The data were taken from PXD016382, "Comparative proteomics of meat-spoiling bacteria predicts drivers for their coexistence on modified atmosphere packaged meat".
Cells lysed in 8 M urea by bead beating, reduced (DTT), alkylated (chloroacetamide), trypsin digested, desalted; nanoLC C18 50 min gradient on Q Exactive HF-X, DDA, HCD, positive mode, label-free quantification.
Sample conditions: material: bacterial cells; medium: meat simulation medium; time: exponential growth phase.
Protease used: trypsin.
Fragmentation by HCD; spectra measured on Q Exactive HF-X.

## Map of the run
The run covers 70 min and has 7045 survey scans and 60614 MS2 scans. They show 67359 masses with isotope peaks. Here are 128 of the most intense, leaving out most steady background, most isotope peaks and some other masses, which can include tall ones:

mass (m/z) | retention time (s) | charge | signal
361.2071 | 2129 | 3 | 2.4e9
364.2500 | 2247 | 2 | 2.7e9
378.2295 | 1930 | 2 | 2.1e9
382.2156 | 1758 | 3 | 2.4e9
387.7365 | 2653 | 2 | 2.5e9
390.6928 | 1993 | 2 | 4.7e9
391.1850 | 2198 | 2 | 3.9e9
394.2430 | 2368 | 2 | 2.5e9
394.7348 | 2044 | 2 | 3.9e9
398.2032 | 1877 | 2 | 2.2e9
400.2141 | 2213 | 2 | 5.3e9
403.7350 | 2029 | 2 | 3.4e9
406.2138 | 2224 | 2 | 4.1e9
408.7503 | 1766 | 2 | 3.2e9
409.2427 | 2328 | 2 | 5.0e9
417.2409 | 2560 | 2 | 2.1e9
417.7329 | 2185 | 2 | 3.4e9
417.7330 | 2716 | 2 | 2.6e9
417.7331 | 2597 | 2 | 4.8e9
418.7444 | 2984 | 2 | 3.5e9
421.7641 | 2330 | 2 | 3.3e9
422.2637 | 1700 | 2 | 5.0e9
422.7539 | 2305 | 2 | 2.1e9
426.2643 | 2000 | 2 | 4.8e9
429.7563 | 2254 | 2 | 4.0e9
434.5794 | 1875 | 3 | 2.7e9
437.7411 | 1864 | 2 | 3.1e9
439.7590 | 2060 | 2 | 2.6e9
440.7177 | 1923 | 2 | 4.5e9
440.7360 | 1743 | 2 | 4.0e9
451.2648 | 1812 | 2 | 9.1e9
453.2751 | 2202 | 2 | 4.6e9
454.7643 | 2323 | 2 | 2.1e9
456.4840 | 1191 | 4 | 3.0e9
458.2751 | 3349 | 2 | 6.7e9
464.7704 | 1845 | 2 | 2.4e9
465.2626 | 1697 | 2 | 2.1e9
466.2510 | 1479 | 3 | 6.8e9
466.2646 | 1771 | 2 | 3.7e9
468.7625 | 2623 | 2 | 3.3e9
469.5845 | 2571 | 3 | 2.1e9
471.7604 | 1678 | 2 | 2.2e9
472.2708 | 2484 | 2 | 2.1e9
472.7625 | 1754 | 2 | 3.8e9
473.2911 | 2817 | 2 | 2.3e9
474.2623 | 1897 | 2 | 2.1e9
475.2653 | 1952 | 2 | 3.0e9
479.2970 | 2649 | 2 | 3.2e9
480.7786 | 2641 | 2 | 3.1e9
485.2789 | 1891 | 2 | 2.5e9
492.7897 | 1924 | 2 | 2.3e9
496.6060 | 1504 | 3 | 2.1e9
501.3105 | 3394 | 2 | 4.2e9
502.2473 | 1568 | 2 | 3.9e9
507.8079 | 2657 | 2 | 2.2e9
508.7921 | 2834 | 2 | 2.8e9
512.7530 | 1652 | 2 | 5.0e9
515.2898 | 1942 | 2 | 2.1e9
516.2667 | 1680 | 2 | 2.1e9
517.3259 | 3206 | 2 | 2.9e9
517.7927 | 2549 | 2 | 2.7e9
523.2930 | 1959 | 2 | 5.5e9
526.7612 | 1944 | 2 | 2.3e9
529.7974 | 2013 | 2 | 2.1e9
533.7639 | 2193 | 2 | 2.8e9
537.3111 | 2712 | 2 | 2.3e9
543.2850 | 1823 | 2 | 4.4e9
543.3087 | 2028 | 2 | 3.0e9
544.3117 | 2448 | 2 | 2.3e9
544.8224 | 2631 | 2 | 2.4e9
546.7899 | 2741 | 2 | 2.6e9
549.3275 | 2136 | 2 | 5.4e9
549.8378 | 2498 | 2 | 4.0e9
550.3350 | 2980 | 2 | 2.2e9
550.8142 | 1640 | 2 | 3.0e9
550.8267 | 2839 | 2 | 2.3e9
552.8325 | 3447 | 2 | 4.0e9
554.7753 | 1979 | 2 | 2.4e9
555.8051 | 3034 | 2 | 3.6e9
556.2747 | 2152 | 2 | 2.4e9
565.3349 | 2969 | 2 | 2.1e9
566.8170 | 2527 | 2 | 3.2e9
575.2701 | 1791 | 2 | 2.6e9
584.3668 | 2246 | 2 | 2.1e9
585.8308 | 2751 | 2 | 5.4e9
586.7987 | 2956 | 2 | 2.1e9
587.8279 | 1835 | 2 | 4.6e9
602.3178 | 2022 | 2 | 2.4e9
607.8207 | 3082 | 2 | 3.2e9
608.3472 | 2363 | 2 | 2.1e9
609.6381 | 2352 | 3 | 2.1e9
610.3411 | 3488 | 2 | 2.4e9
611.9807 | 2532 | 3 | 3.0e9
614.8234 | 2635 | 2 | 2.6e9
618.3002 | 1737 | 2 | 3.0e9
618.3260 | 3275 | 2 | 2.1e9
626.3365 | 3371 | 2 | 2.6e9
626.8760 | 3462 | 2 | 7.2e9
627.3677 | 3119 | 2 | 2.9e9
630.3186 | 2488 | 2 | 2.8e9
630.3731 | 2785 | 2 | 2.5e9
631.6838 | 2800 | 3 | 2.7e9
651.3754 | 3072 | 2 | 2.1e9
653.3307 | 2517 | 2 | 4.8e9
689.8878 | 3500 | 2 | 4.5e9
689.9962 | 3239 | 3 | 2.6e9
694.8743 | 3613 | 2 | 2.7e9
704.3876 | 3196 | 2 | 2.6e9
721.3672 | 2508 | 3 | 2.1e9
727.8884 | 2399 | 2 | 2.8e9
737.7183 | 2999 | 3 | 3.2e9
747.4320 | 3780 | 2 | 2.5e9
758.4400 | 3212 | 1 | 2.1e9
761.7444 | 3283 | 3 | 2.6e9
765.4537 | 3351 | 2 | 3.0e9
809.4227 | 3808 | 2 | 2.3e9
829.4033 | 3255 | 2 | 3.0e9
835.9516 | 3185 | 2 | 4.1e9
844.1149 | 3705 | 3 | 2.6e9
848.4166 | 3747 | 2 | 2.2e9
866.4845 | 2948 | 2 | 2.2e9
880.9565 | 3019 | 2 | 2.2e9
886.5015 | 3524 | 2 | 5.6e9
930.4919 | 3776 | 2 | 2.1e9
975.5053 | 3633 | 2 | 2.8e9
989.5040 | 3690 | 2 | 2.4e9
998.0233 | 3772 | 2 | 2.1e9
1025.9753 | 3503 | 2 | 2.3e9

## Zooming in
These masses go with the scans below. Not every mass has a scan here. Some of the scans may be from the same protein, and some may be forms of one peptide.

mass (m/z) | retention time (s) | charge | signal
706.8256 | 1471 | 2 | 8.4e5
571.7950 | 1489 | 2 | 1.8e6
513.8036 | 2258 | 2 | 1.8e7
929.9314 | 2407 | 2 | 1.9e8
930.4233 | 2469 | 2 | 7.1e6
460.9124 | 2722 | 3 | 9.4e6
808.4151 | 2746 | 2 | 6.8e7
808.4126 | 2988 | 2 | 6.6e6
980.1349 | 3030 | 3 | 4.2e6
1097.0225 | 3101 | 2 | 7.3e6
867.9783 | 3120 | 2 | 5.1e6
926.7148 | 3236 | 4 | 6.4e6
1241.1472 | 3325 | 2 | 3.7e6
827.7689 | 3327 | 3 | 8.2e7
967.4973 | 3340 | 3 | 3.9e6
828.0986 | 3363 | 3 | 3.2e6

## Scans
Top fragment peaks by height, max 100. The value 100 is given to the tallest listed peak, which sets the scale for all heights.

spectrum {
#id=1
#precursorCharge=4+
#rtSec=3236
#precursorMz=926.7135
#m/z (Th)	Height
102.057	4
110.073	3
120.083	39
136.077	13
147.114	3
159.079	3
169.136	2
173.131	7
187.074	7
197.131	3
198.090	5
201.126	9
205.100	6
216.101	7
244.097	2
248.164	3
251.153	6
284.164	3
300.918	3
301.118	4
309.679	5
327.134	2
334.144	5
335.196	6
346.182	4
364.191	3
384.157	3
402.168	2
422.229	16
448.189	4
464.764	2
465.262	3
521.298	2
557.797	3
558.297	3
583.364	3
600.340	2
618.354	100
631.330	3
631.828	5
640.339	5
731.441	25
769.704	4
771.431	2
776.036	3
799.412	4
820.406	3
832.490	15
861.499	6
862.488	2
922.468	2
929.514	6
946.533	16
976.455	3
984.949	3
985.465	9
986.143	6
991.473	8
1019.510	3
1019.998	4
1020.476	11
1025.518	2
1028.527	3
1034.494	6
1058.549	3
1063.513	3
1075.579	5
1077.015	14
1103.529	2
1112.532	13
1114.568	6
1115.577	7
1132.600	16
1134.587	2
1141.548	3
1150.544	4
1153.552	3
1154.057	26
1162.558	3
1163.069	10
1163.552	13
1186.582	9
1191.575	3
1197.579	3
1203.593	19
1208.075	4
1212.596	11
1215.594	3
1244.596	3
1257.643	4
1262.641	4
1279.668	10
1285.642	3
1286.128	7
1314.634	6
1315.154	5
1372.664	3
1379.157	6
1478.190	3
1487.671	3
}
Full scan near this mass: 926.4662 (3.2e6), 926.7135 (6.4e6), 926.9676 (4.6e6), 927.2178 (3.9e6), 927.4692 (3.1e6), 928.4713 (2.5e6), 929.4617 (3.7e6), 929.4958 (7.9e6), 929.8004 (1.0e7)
Interpreted peaks:
* 147.114 = y(1) +K
* 248.164 = y(2) +T
* 335.196 = y(3) +S
* 422.229 = y(4) +S
* 521.298 = y(5) +V
* 618.354 = y(6) +P
* 309.679 = y(6) 2+
* 731.441 = y(7) +L
* 832.490 = y(8) +T
* 946.533 = y(9) +N
* 1075.579 = y(10) +E
* 1132.600 = y(11) +G
* 1279.668 = y(12) +F
* 640.339 = y(12) 2+
* 201.126 = b(2) +IS
* 364.191 = b(3) +Y
* 799.412 = b(7)
* 1028.527 = b(10) +GTA
* 1257.643 = b(13) +TGA
* 1372.664 = b(14) +N[+0.9840]
* 984.949 = b(20) 2+
* 1020.476 = b(21) 2+ +A
* 1077.015 = b(22) 2+ +I
* 1112.532 = b(23) 2+ +A
* 1212.596 = b(25) 2+ +TV
* 1286.128 = b(26) 2+ +F
* 1314.634 = b(27) 2+ +G
* 1379.157 = b(28) 2+ +E
* 991.473 = b(30) 3+ +NT
* 600.340 = y(6)-H2O
* 929.514 = y(9)-NH3
* 464.764 = y(9)-H2O 2+
* 465.262 = y(9)-NH3 2+
* 1058.549 = y(10)-NH3
* 1115.577 = y(11)-NH3
* 557.797 = y(11)-H2O 2+
* 558.297 = y(11)-NH3 2+
* 1262.641 = y(12)-NH3
* 631.330 = y(12)-H2O 2+
* 631.828 = y(12)-NH3 2+
* 346.182 = b(3)-H2O
* 1103.529 = b(23)-H2O 2+
* 1154.057 = b(24)-H2O 2+
* 1203.593 = b(25)-H2O 2+
* 1478.190 = b(30)-NH3 2+
* 173.131 = a(2)
* 159.079 = int. GT
* 169.136 = int. PV-CO
* 187.074 = int. AN[+0.9840]
* 197.131 = int. PV
* 198.090 = int. NT-H2O
* 205.100 = int. FG
* 216.101 = int. NT
* 244.097 = int. EN
* 284.164 = int. PVS
* 301.118 = int. GEN
* 334.144 = int. FGE
* 402.168 = int. GENT
* 448.189 = int. FGEN
* 102.057 = immonium E
* 110.073 = immonium H
* 120.083 = immonium F
* 136.077 = immonium Y
Top candidate: ISYINAHGTATGAN[+0.9840]DSGEAHAIATVFGENTLPVSSTK with an M+1 precursor
Estimated confidence: 0.90
Protein: 3-oxoacyl-[acyl-carrier-protein] synthase 2 (fabF, A0A9Q3SY25)

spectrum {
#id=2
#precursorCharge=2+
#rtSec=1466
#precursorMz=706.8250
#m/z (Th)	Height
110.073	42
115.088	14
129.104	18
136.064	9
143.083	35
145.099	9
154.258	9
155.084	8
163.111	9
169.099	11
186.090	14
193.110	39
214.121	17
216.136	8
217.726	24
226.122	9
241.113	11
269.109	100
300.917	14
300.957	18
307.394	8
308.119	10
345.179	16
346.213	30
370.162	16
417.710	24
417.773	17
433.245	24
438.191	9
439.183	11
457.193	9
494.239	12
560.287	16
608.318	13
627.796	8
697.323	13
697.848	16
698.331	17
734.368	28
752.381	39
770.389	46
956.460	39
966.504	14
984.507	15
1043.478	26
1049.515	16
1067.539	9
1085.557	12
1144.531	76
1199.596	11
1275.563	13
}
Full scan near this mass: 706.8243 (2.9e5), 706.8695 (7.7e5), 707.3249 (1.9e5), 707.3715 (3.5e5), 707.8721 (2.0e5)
Interpreted peaks:
* 560.287 = y(6)
* 956.460 = y(10)
* 1043.478 = y(11) +S
* 1144.531 = y(12) +T
* 1275.563 = y(13) +M
* 269.109 = b(2) +HM
* 370.162 = b(3) +T
* 457.193 = b(4) +S
* 439.183 = b(4)-H2O
* 241.113 = a(2)
* 110.073 = immonium H
Top candidate: HMTSPSPDGEGAAR
Estimated confidence: 0.90
Protein: 3-oxoacyl-[acyl-carrier-protein] synthase 2 (fabF, A0A9Q3SY25)

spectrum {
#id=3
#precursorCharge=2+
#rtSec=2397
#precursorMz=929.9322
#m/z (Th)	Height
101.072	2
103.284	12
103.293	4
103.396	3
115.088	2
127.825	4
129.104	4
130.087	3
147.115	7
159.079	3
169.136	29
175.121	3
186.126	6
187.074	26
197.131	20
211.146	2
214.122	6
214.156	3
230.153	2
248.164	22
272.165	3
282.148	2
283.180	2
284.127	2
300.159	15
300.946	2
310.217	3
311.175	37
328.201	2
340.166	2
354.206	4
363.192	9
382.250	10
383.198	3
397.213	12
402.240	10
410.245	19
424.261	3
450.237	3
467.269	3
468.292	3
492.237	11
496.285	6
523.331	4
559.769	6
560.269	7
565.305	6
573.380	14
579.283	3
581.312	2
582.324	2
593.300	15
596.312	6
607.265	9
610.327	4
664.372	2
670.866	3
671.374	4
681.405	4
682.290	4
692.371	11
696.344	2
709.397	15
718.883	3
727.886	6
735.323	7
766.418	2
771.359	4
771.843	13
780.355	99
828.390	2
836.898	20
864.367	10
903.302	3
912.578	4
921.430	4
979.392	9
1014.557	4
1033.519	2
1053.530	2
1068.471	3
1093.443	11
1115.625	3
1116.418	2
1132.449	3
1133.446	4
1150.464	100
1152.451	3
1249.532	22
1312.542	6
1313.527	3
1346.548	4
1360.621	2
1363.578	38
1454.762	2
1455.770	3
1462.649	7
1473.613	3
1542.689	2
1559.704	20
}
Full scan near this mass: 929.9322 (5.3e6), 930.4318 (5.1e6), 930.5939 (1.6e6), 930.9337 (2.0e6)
Interpreted peaks:
* 147.115 = y(1) +K
* 248.164 = y(2) +T
* 363.192 = y(3) +D
* 492.237 = y(4) +E
* 607.265 = y(5) +D
* 735.323 = y(6) +Q
* 864.367 = y(7) +E
* 979.392 = y(8) +D
* 1093.443 = y(9) +N
* 1150.464 = y(10) +G
* 1249.532 = y(11) +V
* 1363.578 = y(12) +N
* 682.290 = y(12) 2+
* 1462.649 = y(13) +V
* 1559.704 = y(14) +P
* 780.355 = y(14) 2+
* 836.898 = y(15) 2+ +L
* 187.074 = b(2) +GE
* 300.159 = b(3) +L
* 397.213 = b(4) +P
* 496.285 = b(5) +V
* 610.327 = b(6) +N
* 709.397 = b(7) +V
* 766.418 = b(8) +G
* 129.104 = y(1)-H2O
* 130.087 = y(1)-NH3
* 230.153 = y(2)-H2O
* 1132.449 = y(10)-H2O
* 1133.446 = y(10)-NH3
* 1346.548 = y(12)-NH3
* 771.843 = y(14)-NH3 2+
* 828.390 = y(15)-NH3 2+
* 282.148 = b(3)-H2O
* 593.300 = b(6)-NH3
* 692.371 = b(7)-NH3
* 159.079 = a(2)
* 272.165 = a(3)
* 681.405 = a(7)
* 169.136 = int. PV-CO
* 186.126 = int. VN-CO
* 197.131 = int. PV
* 211.146 = int. LP
* 214.122 = int. VN
* 310.217 = int. LPV
* 311.175 = int. PVN
* 410.245 = int. PVNV
* 424.261 = int. LPVN
* 467.269 = int. PVNVG
* 581.312 = int. PVNVGN
* 101.072 = immonium Q
Top candidate: GELPVNVGNDEQDEDTK
Estimated confidence: 0.99
Protein: 3-oxoacyl-[acyl-carrier-protein] synthase 2 (fabF, A0A9Q3SY25)

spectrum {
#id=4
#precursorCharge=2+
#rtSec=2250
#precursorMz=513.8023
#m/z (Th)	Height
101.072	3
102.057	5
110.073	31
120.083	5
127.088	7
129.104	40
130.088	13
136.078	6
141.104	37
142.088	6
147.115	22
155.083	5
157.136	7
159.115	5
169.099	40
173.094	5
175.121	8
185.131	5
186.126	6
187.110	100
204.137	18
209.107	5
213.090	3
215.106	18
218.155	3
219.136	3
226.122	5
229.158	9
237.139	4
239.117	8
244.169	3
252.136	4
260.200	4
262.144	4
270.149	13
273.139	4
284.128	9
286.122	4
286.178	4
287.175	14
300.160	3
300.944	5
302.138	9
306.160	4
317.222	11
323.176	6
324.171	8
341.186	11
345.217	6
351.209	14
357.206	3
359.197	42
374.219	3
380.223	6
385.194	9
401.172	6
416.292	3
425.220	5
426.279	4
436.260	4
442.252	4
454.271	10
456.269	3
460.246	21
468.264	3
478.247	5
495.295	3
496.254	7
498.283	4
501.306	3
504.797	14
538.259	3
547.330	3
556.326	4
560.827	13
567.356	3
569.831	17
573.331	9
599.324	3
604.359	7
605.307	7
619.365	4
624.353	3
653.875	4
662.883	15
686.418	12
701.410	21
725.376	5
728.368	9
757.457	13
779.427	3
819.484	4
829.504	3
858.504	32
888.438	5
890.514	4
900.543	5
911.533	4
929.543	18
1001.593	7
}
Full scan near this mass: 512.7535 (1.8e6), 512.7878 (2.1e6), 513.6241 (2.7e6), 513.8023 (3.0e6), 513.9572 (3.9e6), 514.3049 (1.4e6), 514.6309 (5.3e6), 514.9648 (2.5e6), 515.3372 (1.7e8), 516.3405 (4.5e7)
Interpreted peaks:
* 147.115 = y(1) +K
* 345.217 = y(3) +PT
* 460.246 = y(4) +D
* 573.331 = y(5) +L
* 686.418 = y(6) +L
* 213.090 = b(2) +[-17.0265]-QT
* 341.186 = b(3) +K
* 454.271 = b(4) +L
* 567.356 = b(5) +L
* 129.104 = y(1)-H2O
* 130.088 = y(1)-NH3
* 323.176 = b(3)-H2O
* 436.260 = b(4)-H2O
* 426.279 = a(4)
* 504.797 = precursor-H2O 2+
* 101.072 = immonium Q
Top candidate: [-17.0265]-QTKLLDPTK
Estimated confidence: 0.55
Next best: [-17.0265]-QTLKLDPTK (0.20); other (0.25)

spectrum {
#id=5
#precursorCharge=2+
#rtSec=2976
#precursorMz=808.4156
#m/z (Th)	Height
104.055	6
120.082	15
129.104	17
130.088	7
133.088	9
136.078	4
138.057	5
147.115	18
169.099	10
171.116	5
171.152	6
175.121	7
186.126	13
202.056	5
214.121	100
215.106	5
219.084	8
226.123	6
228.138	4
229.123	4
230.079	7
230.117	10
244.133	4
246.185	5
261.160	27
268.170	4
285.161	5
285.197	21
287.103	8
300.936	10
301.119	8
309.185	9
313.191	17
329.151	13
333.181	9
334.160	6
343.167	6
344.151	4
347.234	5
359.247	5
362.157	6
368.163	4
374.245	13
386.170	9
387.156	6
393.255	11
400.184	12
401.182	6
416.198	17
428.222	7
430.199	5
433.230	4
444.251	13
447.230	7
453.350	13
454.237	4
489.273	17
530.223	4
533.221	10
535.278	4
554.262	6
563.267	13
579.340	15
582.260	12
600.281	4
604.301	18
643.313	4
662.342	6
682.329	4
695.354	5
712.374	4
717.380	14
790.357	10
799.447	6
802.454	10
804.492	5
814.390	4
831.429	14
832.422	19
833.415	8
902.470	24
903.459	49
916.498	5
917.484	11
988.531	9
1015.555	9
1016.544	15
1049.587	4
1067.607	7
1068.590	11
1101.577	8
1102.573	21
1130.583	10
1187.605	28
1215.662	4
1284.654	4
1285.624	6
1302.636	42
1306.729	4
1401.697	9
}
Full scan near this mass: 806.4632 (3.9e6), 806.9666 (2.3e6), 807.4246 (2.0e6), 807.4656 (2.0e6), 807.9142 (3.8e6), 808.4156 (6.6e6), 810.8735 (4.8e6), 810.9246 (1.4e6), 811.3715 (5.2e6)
Interpreted peaks:
* 147.115 = y(1) +K
* 444.251 = y(4) +PAE
* 1284.654 = y(12)
* 219.084 = b(2) +AM[+15.9949]
* 130.088 = y(1)-NH3
* 104.055 = immonium M
Top candidate: AM[+15.9949]LDALQDANLPAEK
Estimated confidence: 0.90
Protein: 3-oxoacyl-[acyl-carrier-protein] synthase 2 (fabF, A0A9Q3SY25)

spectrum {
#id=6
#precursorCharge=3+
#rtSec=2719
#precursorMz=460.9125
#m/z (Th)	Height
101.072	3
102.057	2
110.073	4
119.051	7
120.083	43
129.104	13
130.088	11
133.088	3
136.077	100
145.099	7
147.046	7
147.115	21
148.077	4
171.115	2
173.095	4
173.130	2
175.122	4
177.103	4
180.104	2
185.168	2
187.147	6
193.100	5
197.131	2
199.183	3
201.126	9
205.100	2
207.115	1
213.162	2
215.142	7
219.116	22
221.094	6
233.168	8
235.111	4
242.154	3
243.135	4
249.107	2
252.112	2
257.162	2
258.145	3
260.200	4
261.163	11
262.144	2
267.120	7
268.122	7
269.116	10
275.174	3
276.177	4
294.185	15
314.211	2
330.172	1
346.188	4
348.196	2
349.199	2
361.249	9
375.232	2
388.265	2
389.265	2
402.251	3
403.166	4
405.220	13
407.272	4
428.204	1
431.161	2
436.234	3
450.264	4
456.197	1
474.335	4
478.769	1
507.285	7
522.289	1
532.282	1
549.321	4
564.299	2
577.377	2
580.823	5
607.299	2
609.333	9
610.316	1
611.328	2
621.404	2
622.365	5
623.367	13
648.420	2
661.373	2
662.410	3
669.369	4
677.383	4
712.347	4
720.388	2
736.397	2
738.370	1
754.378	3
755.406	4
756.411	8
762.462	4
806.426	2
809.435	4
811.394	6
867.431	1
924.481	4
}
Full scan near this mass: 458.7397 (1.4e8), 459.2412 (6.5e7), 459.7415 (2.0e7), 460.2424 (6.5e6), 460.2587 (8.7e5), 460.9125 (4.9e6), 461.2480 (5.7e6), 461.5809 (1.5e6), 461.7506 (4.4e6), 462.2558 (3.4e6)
Interpreted peaks:
* 147.115 = y(1) +K
* 294.185 = y(2) +F
* 407.272 = y(3) +I
* 577.377 = y(5) +AV
* 648.420 = y(6) +A
* 762.462 = y(7) +N
* 450.264 = y(8) 2+ +H
* 478.769 = y(9) 2+ +G
* 507.285 = y(10) 2+ +G
* 580.823 = y(11) 2+ +F
* 609.333 = y(12) 2+ +G
* 221.094 = b(2) +YG
* 129.104 = y(1)-H2O
* 130.088 = y(1)-NH3
* 193.100 = a(2)
* 171.115 = int. AV
* 177.103 = int. GF-CO
* 185.168 = int. VI-CO
* 205.100 = int. GF
* 213.162 = int. VI
* 233.168 = int. IF-CO
* 242.154 = int. AAV
* 252.112 = int. HN
* 261.163 = int. IF
* 110.073 = immonium H
* 120.083 = immonium F
* 136.077 = immonium Y
Top candidate: YGFGGHNAAVIFK
Estimated confidence: 0.99
Protein: 3-oxoacyl-[acyl-carrier-protein] synthase 2 (fabF, A0A9Q3SY25)

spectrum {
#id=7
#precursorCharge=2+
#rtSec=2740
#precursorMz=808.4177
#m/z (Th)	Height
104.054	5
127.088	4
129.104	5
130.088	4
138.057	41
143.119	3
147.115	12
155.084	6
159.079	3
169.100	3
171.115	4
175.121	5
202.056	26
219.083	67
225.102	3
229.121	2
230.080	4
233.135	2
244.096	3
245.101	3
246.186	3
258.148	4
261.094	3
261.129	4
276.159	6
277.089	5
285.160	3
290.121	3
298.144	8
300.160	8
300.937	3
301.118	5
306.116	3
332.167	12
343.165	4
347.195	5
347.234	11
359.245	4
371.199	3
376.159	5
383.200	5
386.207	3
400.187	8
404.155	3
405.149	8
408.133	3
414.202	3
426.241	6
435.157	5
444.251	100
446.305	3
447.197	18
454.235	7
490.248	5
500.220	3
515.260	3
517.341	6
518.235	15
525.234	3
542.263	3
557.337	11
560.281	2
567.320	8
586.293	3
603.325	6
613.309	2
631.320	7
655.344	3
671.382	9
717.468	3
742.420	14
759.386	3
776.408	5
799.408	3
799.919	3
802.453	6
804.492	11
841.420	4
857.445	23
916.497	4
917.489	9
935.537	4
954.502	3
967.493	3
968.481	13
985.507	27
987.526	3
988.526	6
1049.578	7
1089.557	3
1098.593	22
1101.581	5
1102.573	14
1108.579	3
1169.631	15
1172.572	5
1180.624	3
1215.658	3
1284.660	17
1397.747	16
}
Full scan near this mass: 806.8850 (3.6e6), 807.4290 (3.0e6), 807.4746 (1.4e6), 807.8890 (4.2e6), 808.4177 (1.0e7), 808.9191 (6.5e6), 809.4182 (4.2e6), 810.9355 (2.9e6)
The same precursor as scan 5, but 4 min earlier. The peaks in common include that scan's b(2), y(1), y(4) and y(12).
Interpreted peaks:
* 147.115 = y(1) +K
* 276.159 = y(2) +E
* 347.195 = y(3) +A
* 444.251 = y(4) +P
* 557.337 = y(5) +L
* 671.382 = y(6) +N
* 742.420 = y(7) +A
* 857.445 = y(8) +D
* 985.507 = y(9) +Q
* 1098.593 = y(10) +L
* 1169.631 = y(11) +A
* 1284.660 = y(12) +D
* 1397.747 = y(13) +L
* 219.083 = b(2) +AM[+15.9949]
* 332.167 = b(3) +L
* 447.197 = b(4) +D
* 518.235 = b(5) +A
* 631.320 = b(6) +L
* 759.386 = b(7) +Q
* 1172.572 = b(11)
* 129.104 = y(1)-H2O
* 130.088 = y(1)-NH3
* 258.148 = y(2)-H2O
* 426.241 = y(4)-H2O
* 967.493 = y(9)-H2O
* 968.481 = y(9)-NH3
* 155.084 = b(2)-CH4SO
* 383.200 = b(4)-CH4SO
* 454.235 = b(5)-CH4SO
* 500.220 = b(5)-H2O
* 567.320 = b(6)-CH4SO
* 613.309 = b(6)-H2O
* 1108.579 = b(11)-CH4SO
* 603.325 = a(6)
* 799.408 = precursor-H2O 2+
* 169.100 = int. PA
* 229.121 = int. LD
* 233.135 = int. M[+15.9949]L-CO
* 244.096 = int. QD
* 261.129 = int. M[+15.9949]L
* 298.144 = int. PAE
* 300.160 = int. LDA
* 301.118 = int. DAN
* 376.159 = int. M[+15.9949]LD
* 414.202 = int. DANL
* 104.054 = immonium M
Top candidate: AM[+15.9949]LDALQDANLPAEK
Estimated confidence: 0.99
Protein: 3-oxoacyl-[acyl-carrier-protein] synthase 2 (fabF, A0A9Q3SY25)

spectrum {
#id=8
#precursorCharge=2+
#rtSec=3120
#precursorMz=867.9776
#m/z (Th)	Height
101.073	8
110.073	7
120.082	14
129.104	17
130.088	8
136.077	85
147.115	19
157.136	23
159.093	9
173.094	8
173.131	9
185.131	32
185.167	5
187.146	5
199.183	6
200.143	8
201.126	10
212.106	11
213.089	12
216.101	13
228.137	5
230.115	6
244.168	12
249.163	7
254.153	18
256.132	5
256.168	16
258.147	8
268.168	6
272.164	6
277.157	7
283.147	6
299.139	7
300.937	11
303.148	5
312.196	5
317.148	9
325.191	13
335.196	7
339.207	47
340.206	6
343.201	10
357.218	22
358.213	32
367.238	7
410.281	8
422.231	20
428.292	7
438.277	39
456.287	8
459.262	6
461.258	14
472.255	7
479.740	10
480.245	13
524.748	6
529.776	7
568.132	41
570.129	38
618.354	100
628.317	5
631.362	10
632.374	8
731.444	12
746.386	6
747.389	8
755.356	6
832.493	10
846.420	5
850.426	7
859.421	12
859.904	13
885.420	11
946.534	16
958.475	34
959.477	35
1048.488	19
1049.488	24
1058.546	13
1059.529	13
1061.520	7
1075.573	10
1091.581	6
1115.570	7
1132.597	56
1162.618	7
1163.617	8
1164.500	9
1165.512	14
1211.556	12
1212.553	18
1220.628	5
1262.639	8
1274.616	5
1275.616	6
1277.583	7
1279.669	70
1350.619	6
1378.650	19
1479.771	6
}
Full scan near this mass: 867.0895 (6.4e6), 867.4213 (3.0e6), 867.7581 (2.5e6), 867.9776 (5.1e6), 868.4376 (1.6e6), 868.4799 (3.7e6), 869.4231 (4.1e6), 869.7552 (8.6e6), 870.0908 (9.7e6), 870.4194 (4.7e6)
Interpreted peaks:
* 147.115 = y(1) +K
* 335.196 = y(3) +ST
* 422.231 = y(4) +S
* 618.354 = y(6) +PV
* 731.444 = y(7) +L
* 832.493 = y(8) +T
* 946.534 = y(9) +N
* 1075.573 = y(10) +E
* 1132.597 = y(11) +G
* 1279.669 = y(12) +F
* 185.131 = b(2) +AI
* 256.168 = b(3) +A
* 357.218 = b(4) +T
* 456.287 = b(5) +V
* 129.104 = y(1)-H2O
* 130.088 = y(1)-NH3
* 1058.546 = y(10)-NH3
* 529.776 = y(10)-NH3 2+
* 1115.570 = y(11)-NH3
* 1262.639 = y(12)-NH3
* 339.207 = b(4)-H2O
* 438.277 = b(5)-H2O
* 157.136 = a(2)
* 428.292 = a(5)
* 254.153 = int. ATV-H2O
* 272.164 = int. ATV
* 312.196 = int. TLP
* 120.082 = immonium F
Top candidate: AIATVFGENTLPVSSTK
Estimated confidence: 0.99
Protein: 3-oxoacyl-[acyl-carrier-protein] synthase 2 (fabF, A0A9Q3SY25)

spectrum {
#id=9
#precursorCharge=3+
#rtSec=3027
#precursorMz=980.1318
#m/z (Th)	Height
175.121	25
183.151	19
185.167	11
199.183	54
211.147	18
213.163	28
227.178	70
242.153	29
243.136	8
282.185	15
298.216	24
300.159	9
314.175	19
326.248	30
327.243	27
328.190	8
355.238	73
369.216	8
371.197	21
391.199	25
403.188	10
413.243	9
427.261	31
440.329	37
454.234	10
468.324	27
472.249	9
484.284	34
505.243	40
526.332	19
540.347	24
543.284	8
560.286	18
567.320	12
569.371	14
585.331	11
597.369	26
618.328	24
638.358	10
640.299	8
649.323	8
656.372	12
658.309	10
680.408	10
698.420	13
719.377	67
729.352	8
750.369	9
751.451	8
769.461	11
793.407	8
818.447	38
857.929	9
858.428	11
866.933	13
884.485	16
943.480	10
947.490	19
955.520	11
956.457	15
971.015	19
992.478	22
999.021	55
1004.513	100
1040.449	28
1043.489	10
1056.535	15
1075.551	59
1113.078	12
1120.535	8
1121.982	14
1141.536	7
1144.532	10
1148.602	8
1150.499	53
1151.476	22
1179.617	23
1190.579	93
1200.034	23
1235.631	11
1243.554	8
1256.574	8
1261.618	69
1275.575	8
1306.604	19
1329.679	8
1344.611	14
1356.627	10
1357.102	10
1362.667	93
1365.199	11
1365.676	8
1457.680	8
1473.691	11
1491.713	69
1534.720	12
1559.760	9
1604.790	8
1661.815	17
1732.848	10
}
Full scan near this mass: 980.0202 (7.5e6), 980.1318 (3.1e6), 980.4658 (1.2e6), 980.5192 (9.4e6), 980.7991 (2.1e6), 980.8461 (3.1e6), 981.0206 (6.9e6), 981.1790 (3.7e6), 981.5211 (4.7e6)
Against scan 2, the neutral mass is about 1525.74 Da heavier. Shared peaks include scan 2's y(6), y(10), y(11), y(12) and y(13).
Interpreted peaks:
* 175.121 = y(1) +R
* 560.286 = y(6)
* 956.457 = y(10)
* 1043.489 = y(11) +S
* 1144.532 = y(12) +T
* 1275.575 = y(13) +M
* 1040.449 = y(21) 2+
* 1121.982 = y(22) 2+ +Y
* 1150.499 = y(23) 2+ +G
* 1200.034 = y(24) 2+ +V
* 1256.574 = y(25) 2+ +L
* 227.178 = b(2) +IL
* 298.216 = b(3) +A
* 427.261 = b(4) +E
* 540.347 = b(5) +L
* 199.183 = a(2)
Top candidate: ILAELVGYGSSSDAYHMTSPSPDGEGAAR
Estimated confidence: 0.90
Protein: 3-oxoacyl-[acyl-carrier-protein] synthase 2 (fabF, A0A9Q3SY25)

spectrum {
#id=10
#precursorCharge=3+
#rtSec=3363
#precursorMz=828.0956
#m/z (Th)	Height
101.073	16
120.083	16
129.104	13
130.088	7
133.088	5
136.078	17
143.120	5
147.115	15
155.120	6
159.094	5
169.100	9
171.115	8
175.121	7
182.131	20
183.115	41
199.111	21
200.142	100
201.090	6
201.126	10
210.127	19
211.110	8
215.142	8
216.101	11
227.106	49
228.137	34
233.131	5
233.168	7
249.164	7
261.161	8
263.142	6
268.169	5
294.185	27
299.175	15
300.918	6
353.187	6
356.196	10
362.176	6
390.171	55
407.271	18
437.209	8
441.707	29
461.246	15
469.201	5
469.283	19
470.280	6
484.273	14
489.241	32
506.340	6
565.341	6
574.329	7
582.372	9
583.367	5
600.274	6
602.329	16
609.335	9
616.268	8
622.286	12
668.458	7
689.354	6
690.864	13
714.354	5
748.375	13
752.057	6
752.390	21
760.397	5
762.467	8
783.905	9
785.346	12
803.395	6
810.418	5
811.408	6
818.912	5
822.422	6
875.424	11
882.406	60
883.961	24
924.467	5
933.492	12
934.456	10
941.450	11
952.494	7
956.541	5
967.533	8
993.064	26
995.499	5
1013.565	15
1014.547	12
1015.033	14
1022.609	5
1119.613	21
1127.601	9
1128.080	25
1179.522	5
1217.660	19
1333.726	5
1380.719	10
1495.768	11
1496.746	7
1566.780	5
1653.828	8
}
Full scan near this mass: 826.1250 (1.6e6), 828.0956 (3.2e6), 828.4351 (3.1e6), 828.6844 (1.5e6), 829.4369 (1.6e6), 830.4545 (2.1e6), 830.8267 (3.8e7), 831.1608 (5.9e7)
Compared with scan 6, this peptide measures about 1101.55 Da heavier. Shared peaks include that scan's y(1), y(2), y(3), y(7) and y(12) 2+.
Interpreted peaks:
* 147.115 = y(1) +K
* 294.185 = y(2) +F
* 407.271 = y(3) +I
* 506.340 = y(4) +V
* 762.467 = y(7) +NAA
* 956.541 = y(9) +GH
* 1013.565 = y(10) +G
* 1217.660 = y(12) +GF
* 609.335 = y(12) 2+
* 1380.719 = y(13) +Y
* 690.864 = y(13) 2+
* 1495.768 = y(14) +N[+0.9840]
* 748.375 = y(14) 2+
* 1566.780 = y(15) +A
* 783.905 = y(15) 2+
* 1653.828 = y(16) +S
* 883.961 = y(17) 2+ +L
* 933.492 = y(18) 2+ +V
* 1015.033 = y(19) 2+ +Y
* 1128.080 = y(21) 2+ +PE
* 752.390 = y(21) 3+
* 228.137 = b(2) +QV
* 129.104 = y(1)-H2O
* 130.088 = y(1)-NH3
* 818.912 = y(16)-NH3 2+
* 210.127 = b(2)-H2O
* 211.110 = b(2)-NH3
* 437.209 = b(4)-NH3
* 600.274 = b(5)-NH3
* 101.073 = a(1)
* 200.142 = a(2)
* 822.422 = precursor-NH3 3+
* 356.196 = int. NAAV
* 390.171 = int. PEY
* 489.241 = int. VPEY
* 602.329 = int. PEYVL
* 689.354 = int. PEYVLS
* 120.083 = immonium F
* 136.078 = immonium Y
Top candidate: QVPEYVLSAN[+0.9840]YGFGGHNAAVIFK
Estimated confidence: 0.99
Protein: 3-oxoacyl-[acyl-carrier-protein] synthase 2 (fabF, A0A9Q3SY25)

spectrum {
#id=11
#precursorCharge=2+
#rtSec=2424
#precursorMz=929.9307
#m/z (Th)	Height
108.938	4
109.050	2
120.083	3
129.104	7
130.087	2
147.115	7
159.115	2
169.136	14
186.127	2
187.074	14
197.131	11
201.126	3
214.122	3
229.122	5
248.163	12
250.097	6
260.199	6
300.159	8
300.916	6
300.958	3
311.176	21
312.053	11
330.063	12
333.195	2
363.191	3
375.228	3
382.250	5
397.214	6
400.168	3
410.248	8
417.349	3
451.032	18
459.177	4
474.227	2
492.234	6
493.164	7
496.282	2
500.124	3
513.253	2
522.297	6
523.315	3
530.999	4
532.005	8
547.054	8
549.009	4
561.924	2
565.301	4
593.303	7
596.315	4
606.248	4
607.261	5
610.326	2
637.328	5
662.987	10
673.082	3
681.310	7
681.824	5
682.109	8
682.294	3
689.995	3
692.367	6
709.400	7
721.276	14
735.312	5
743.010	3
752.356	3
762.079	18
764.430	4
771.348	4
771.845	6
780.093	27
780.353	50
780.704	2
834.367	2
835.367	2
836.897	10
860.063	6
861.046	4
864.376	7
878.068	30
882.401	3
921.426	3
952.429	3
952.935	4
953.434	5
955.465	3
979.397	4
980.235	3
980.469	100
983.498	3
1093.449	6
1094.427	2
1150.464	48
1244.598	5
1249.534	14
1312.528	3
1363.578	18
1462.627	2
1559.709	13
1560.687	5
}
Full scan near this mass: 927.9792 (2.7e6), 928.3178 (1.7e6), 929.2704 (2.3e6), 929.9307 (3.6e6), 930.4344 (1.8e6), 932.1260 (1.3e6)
Same precursor as scan 3 and at about the same time. Shared peaks include scan 3's y(10), y(11), y(12), y(12) 2+, y(13), y(14), y(14) 2+ and y(15) 2+.
Interpreted peaks:
* 147.115 = y(1) +K
* 248.163 = y(2) +T
* 363.191 = y(3) +D
* 492.234 = y(4) +E
* 607.261 = y(5) +D
* 864.376 = y(7) +EQ
* 979.397 = y(8) +D
* 1093.449 = y(9) +N
* 1150.464 = y(10) +G
* 1249.534 = y(11) +V
* 1363.578 = y(12) +N
* 682.294 = y(12) 2+
* 1462.627 = y(13) +V
* 1559.709 = y(14) +P
* 780.353 = y(14) 2+
* 836.897 = y(15) 2+ +L
* 187.074 = b(2) +GE
* 300.159 = b(3) +L
* 397.214 = b(4) +P
* 496.282 = b(5) +V
* 610.326 = b(6) +N
* 709.400 = b(7) +V
* 129.104 = y(1)-H2O
* 130.087 = y(1)-NH3
* 474.227 = y(4)-H2O
* 771.348 = y(14)-H2O 2+
* 771.845 = y(14)-NH3 2+
* 593.303 = b(6)-NH3
* 692.367 = b(7)-NH3
* 921.426 = precursor-NH3 2+
* 311.176 = int. PVN
* 410.248 = int. PVNV
Top candidate: GELPVNVGNDEQDEDTK
Estimated confidence: 0.99
Protein: 3-oxoacyl-[acyl-carrier-protein] synthase 2 (fabF, A0A9Q3SY25)

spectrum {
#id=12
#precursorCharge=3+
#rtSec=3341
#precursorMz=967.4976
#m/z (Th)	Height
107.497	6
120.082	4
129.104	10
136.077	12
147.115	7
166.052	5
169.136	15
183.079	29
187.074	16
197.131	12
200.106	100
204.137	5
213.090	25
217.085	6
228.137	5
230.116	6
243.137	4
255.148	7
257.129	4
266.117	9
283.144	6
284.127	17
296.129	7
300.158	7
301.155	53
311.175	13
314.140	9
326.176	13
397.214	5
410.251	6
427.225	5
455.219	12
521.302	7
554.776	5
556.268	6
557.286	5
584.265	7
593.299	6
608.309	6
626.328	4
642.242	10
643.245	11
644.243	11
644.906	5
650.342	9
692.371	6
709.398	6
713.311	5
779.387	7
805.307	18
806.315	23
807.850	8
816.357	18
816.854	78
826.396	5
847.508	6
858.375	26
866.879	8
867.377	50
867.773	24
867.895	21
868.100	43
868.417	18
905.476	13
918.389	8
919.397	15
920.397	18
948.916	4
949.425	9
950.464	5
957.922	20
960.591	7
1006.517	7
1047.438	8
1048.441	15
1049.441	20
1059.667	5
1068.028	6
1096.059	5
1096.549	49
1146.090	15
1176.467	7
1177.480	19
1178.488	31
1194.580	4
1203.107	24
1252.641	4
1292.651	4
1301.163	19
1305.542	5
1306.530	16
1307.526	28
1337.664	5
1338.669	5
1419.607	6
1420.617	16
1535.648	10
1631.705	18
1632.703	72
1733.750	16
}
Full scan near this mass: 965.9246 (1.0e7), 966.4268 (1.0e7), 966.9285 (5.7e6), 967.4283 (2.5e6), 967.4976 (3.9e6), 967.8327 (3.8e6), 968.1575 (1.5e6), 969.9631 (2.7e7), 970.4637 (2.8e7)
Relative to scan 3, the neutral mass is about 1041.62 Da heavier. The peaks in common include that scan's b(2), b(3), b(4), b(7) and y(1). Shifted by that mass, divided by the ion's charge: scan 3's y(12) 2+ to 1203.107 (y(22) 2+ here), y(14) 2+ to 1301.163 (y(24) 2+ here).
Interpreted peaks:
* 147.115 = y(1) +K
* 521.302 = y(5)
* 847.508 = y(8) +NLV
* 960.591 = y(9) +I
* 1059.667 = y(10) +V
* 644.906 = y(12) 2+ +TK
* 1068.028 = y(19) 2+
* 1096.549 = y(20) 2+ +G
* 1146.090 = y(21) 2+ +V
* 1203.107 = y(22) 2+ +N
* 1252.641 = y(23) 2+ +V
* 1301.163 = y(24) 2+ +P
* 905.476 = y(25) 3+ +L
* 187.074 = b(2) +GE
* 300.158 = b(3) +L
* 397.214 = b(4) +P
* 709.398 = b(7) +VNV
* 129.104 = y(1)-H2O
* 1194.580 = y(22)-NH3 2+
* 1292.651 = y(24)-NH3 2+
* 593.299 = b(6)-NH3
* 692.371 = b(7)-NH3
Top candidate: GELPVNVGN[+0.9840]DEQDEDTKVINLVTTATK
Estimated confidence: 0.65
Next best: GELPVNVGNDEQ[+0.9840]DEDTKVINLVTTATK (0.15); other (0.20)
Protein: 3-oxoacyl-[acyl-carrier-protein] synthase 2 (fabF, A0A9Q3SY25), if the peptide is right

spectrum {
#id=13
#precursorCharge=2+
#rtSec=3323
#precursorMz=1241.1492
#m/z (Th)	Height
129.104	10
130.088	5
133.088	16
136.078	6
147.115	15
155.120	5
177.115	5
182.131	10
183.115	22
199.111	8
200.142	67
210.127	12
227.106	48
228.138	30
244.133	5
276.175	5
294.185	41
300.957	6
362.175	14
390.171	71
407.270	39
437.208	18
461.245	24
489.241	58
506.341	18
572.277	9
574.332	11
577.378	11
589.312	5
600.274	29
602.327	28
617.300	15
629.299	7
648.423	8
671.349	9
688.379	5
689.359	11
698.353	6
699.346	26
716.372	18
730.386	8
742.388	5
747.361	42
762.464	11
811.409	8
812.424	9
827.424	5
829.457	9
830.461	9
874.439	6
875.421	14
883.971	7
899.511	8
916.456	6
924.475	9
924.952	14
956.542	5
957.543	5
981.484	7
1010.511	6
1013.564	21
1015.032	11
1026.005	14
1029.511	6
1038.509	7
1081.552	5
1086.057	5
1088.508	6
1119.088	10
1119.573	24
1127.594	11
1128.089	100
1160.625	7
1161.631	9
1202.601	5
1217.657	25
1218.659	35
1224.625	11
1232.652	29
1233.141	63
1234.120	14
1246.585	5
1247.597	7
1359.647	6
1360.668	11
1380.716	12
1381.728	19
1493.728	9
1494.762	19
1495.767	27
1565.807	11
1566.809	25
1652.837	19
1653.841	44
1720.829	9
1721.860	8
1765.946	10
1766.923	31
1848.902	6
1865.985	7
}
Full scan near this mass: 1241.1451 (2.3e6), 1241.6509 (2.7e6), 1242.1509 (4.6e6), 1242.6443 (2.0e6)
Compared with scan 10, the neutral mass is about 0.98 Da lighter. The peaks in common include that scan's y(2), y(3), y(4), y(7), y(9), y(10), y(12) and y(13). Moved by the same mass: that scan's y(14) to 1494.762, y(15) to 1565.807, y(16) to 1652.837.
Interpreted peaks:
* 147.115 = y(1) +K
* 294.185 = y(2) +F
* 407.270 = y(3) +I
* 506.341 = y(4) +V
* 577.378 = y(5) +A
* 648.423 = y(6) +A
* 762.464 = y(7) +N
* 956.542 = y(9) +GH
* 1013.564 = y(10) +G
* 1160.625 = y(11) +F
* 1217.657 = y(12) +G
* 1380.716 = y(13) +Y
* 1494.762 = y(14) +N
* 1565.807 = y(15) +A
* 1652.837 = y(16) +S
* 228.138 = b(2) +QV
* 617.300 = b(5) +PEY
* 716.372 = b(6) +V
* 829.457 = b(7) +L
* 129.104 = y(1)-H2O
* 130.088 = y(1)-NH3
* 276.175 = y(2)-H2O
* 210.127 = b(2)-H2O
* 437.208 = b(4)-NH3
* 600.274 = b(5)-NH3
* 698.353 = b(6)-H2O
* 699.346 = b(6)-NH3
* 812.424 = b(7)-NH3
* 1029.511 = b(20)-NH3 2+
* 200.142 = a(2)
* 688.379 = a(6)
* 390.171 = int. PEY
* 489.241 = int. VPEY
* 602.327 = int. PEYVL
* 689.359 = int. PEYVLS
* 136.078 = immonium Y
* 830.461 = b(7) isotope
* 957.543 = y(9) isotope
* 1161.631 = y(11) isotope
* 1218.659 = y(12) isotope
* 1381.728 = y(13) isotope
* 1495.767 = y(14) isotope
Top candidate: QVPEYVLSANYGFGGHNAAVIFK
Estimated confidence: 0.99
Protein: 3-oxoacyl-[acyl-carrier-protein] synthase 2 (fabF, A0A9Q3SY25)

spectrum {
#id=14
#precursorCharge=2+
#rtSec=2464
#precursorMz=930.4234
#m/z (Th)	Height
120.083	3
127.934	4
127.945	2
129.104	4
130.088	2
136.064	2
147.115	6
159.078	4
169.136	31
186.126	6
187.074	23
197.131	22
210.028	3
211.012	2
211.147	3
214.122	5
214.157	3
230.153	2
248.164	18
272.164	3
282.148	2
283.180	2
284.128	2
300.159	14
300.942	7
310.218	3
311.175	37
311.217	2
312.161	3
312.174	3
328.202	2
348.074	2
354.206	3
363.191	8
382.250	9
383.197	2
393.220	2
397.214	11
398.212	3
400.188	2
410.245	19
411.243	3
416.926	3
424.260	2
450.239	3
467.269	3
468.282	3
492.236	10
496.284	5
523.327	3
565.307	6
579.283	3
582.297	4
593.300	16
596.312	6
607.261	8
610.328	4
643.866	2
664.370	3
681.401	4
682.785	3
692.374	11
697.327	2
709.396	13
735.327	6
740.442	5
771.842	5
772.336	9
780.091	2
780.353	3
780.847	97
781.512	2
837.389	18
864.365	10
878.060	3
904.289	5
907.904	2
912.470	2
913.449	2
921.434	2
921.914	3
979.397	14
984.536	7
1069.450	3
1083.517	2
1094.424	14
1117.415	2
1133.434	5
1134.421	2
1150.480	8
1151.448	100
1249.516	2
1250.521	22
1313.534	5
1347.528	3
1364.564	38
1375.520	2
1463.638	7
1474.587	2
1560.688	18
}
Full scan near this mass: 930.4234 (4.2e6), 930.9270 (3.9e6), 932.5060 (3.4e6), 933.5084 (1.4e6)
Against scan 3, this peptide measures about 0.98 Da heavier. The peaks in common include scan 3's y(1), y(2), y(3), y(4), y(5), y(6), y(7) and y(8). Shifted by that mass, divided by the ion's charge: scan 3's y(9) to 1094.424, y(10) to 1151.448, y(11) to 1250.521, y(12) to 1364.564, y(12) 2+ to 682.785.
Interpreted peaks:
* 147.115 = y(1) +K
* 248.164 = y(2) +T
* 363.191 = y(3) +D
* 492.236 = y(4) +E
* 607.261 = y(5) +D
* 735.327 = y(6) +Q
* 864.365 = y(7) +E
* 979.397 = y(8) +D
* 1094.424 = y(9) +N[+0.9840]
* 1151.448 = y(10) +G
* 1250.521 = y(11) +V
* 1364.564 = y(12) +N
* 682.785 = y(12) 2+
* 1463.638 = y(13) +V
* 1560.688 = y(14) +P
* 780.847 = y(14) 2+
* 837.389 = y(15) 2+ +L
* 187.074 = b(2) +GE
* 300.159 = b(3) +L
* 397.214 = b(4) +P
* 496.284 = b(5) +V
* 610.328 = b(6) +N
* 709.396 = b(7) +V
* 129.104 = y(1)-H2O
* 130.088 = y(1)-NH3
* 230.153 = y(2)-H2O
* 1133.434 = y(10)-H2O
* 1134.421 = y(10)-NH3
* 1347.528 = y(12)-NH3
* 771.842 = y(14)-H2O 2+
* 772.336 = y(14)-NH3 2+
* 282.148 = b(3)-H2O
* 593.300 = b(6)-NH3
* 692.374 = b(7)-NH3
* 159.078 = a(2)
* 272.164 = a(3)
* 681.401 = a(7)
* 921.914 = precursor-NH3 2+
* 169.136 = int. PV-CO
* 186.126 = int. VN-CO
* 197.131 = int. PV
* 211.147 = int. LP
* 214.122 = int. VN
* 310.218 = int. LPV
* 311.175 = int. PVN
* 410.245 = int. PVNV
* 424.260 = int. LPVN
* 467.269 = int. PVNVG
* 582.297 = int. PVNVGN[+0.9840]
Top candidate: GELPVNVGN[+0.9840]DEQDEDTK
Estimated confidence: 0.99
Protein: 3-oxoacyl-[acyl-carrier-protein] synthase 2 (fabF, A0A9Q3SY25)

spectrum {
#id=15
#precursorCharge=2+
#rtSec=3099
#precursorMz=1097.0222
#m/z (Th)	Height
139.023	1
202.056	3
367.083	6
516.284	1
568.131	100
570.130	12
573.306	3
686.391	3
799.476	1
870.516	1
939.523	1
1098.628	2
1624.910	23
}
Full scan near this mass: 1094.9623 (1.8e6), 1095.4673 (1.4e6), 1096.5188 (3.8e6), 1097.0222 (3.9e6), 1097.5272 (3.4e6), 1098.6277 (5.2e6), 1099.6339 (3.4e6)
Interpreted peaks: none
Top candidate: not identified

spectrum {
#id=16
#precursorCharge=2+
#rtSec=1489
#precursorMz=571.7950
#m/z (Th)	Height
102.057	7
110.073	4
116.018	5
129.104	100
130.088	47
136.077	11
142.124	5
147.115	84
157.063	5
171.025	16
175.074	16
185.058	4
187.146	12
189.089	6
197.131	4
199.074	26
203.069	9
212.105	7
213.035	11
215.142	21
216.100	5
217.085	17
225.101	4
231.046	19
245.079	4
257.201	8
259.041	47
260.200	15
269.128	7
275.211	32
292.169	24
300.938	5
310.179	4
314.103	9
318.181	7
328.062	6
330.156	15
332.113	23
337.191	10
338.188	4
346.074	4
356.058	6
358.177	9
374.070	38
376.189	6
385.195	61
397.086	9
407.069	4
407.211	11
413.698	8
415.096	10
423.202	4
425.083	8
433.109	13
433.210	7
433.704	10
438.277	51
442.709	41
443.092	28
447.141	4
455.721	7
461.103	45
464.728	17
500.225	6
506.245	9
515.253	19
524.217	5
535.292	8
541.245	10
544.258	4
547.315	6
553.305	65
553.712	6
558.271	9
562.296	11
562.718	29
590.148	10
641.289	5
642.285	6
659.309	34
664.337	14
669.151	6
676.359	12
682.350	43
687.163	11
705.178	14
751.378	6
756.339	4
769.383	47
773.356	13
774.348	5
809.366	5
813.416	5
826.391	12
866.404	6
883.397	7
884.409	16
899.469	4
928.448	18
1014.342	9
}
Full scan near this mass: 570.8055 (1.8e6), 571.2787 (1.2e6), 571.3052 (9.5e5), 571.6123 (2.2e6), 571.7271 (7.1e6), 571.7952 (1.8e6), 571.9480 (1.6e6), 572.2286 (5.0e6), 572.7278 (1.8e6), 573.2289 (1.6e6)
Interpreted peaks: none
Top candidate: unassigned

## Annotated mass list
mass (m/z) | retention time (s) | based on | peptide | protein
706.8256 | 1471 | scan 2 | HMTSPSPDGEGAAR | fabF
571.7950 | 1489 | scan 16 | not assigned | -
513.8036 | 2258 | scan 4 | [-17.0265]-QTKLLDPTK (uncertain) | -
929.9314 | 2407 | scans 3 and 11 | GELPVNVGNDEQDEDTK | fabF
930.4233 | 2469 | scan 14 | GELPVNVGN[+0.9840]DEQDEDTK | fabF
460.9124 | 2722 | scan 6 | YGFGGHNAAVIFK | fabF
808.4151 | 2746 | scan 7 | AM[+15.9949]LDALQDANLPAEK | fabF
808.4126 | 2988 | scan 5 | AM[+15.9949]LDALQDANLPAEK | fabF
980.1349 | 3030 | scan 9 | ILAELVGYGSSSDAYHMTSPSPDGEGAAR | fabF
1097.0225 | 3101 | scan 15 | not assigned | -
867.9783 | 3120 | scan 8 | AIATVFGENTLPVSSTK | fabF
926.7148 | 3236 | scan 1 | ISYINAHGTATGAN[+0.9840]DSGEAHAIATVFGENTLPVSSTK with an M+1 precursor | fabF
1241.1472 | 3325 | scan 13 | QVPEYVLSANYGFGGHNAAVIFK | fabF
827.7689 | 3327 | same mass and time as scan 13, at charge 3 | QVPEYVLSANYGFGGHNAAVIFK | fabF
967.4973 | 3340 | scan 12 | GELPVNVGN[+0.9840]DEQDEDTKVINLVTTATK (uncertain) | fabF, if the peptide is right
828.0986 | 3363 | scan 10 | QVPEYVLSAN[+0.9840]YGFGGHNAAVIFK | fabF

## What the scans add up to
- Scans 1, 2, 3, 5, 6, 7, 8, 9, 10, 11, 13 and 14: 8 peptides of 3-oxoacyl-[acyl-carrier-protein] synthase 2 (fabF, A0A9Q3SY25). These scans cover residues 259-339, 364-380 and 392-414 of its 420 residues. Scan 12 may belong here too.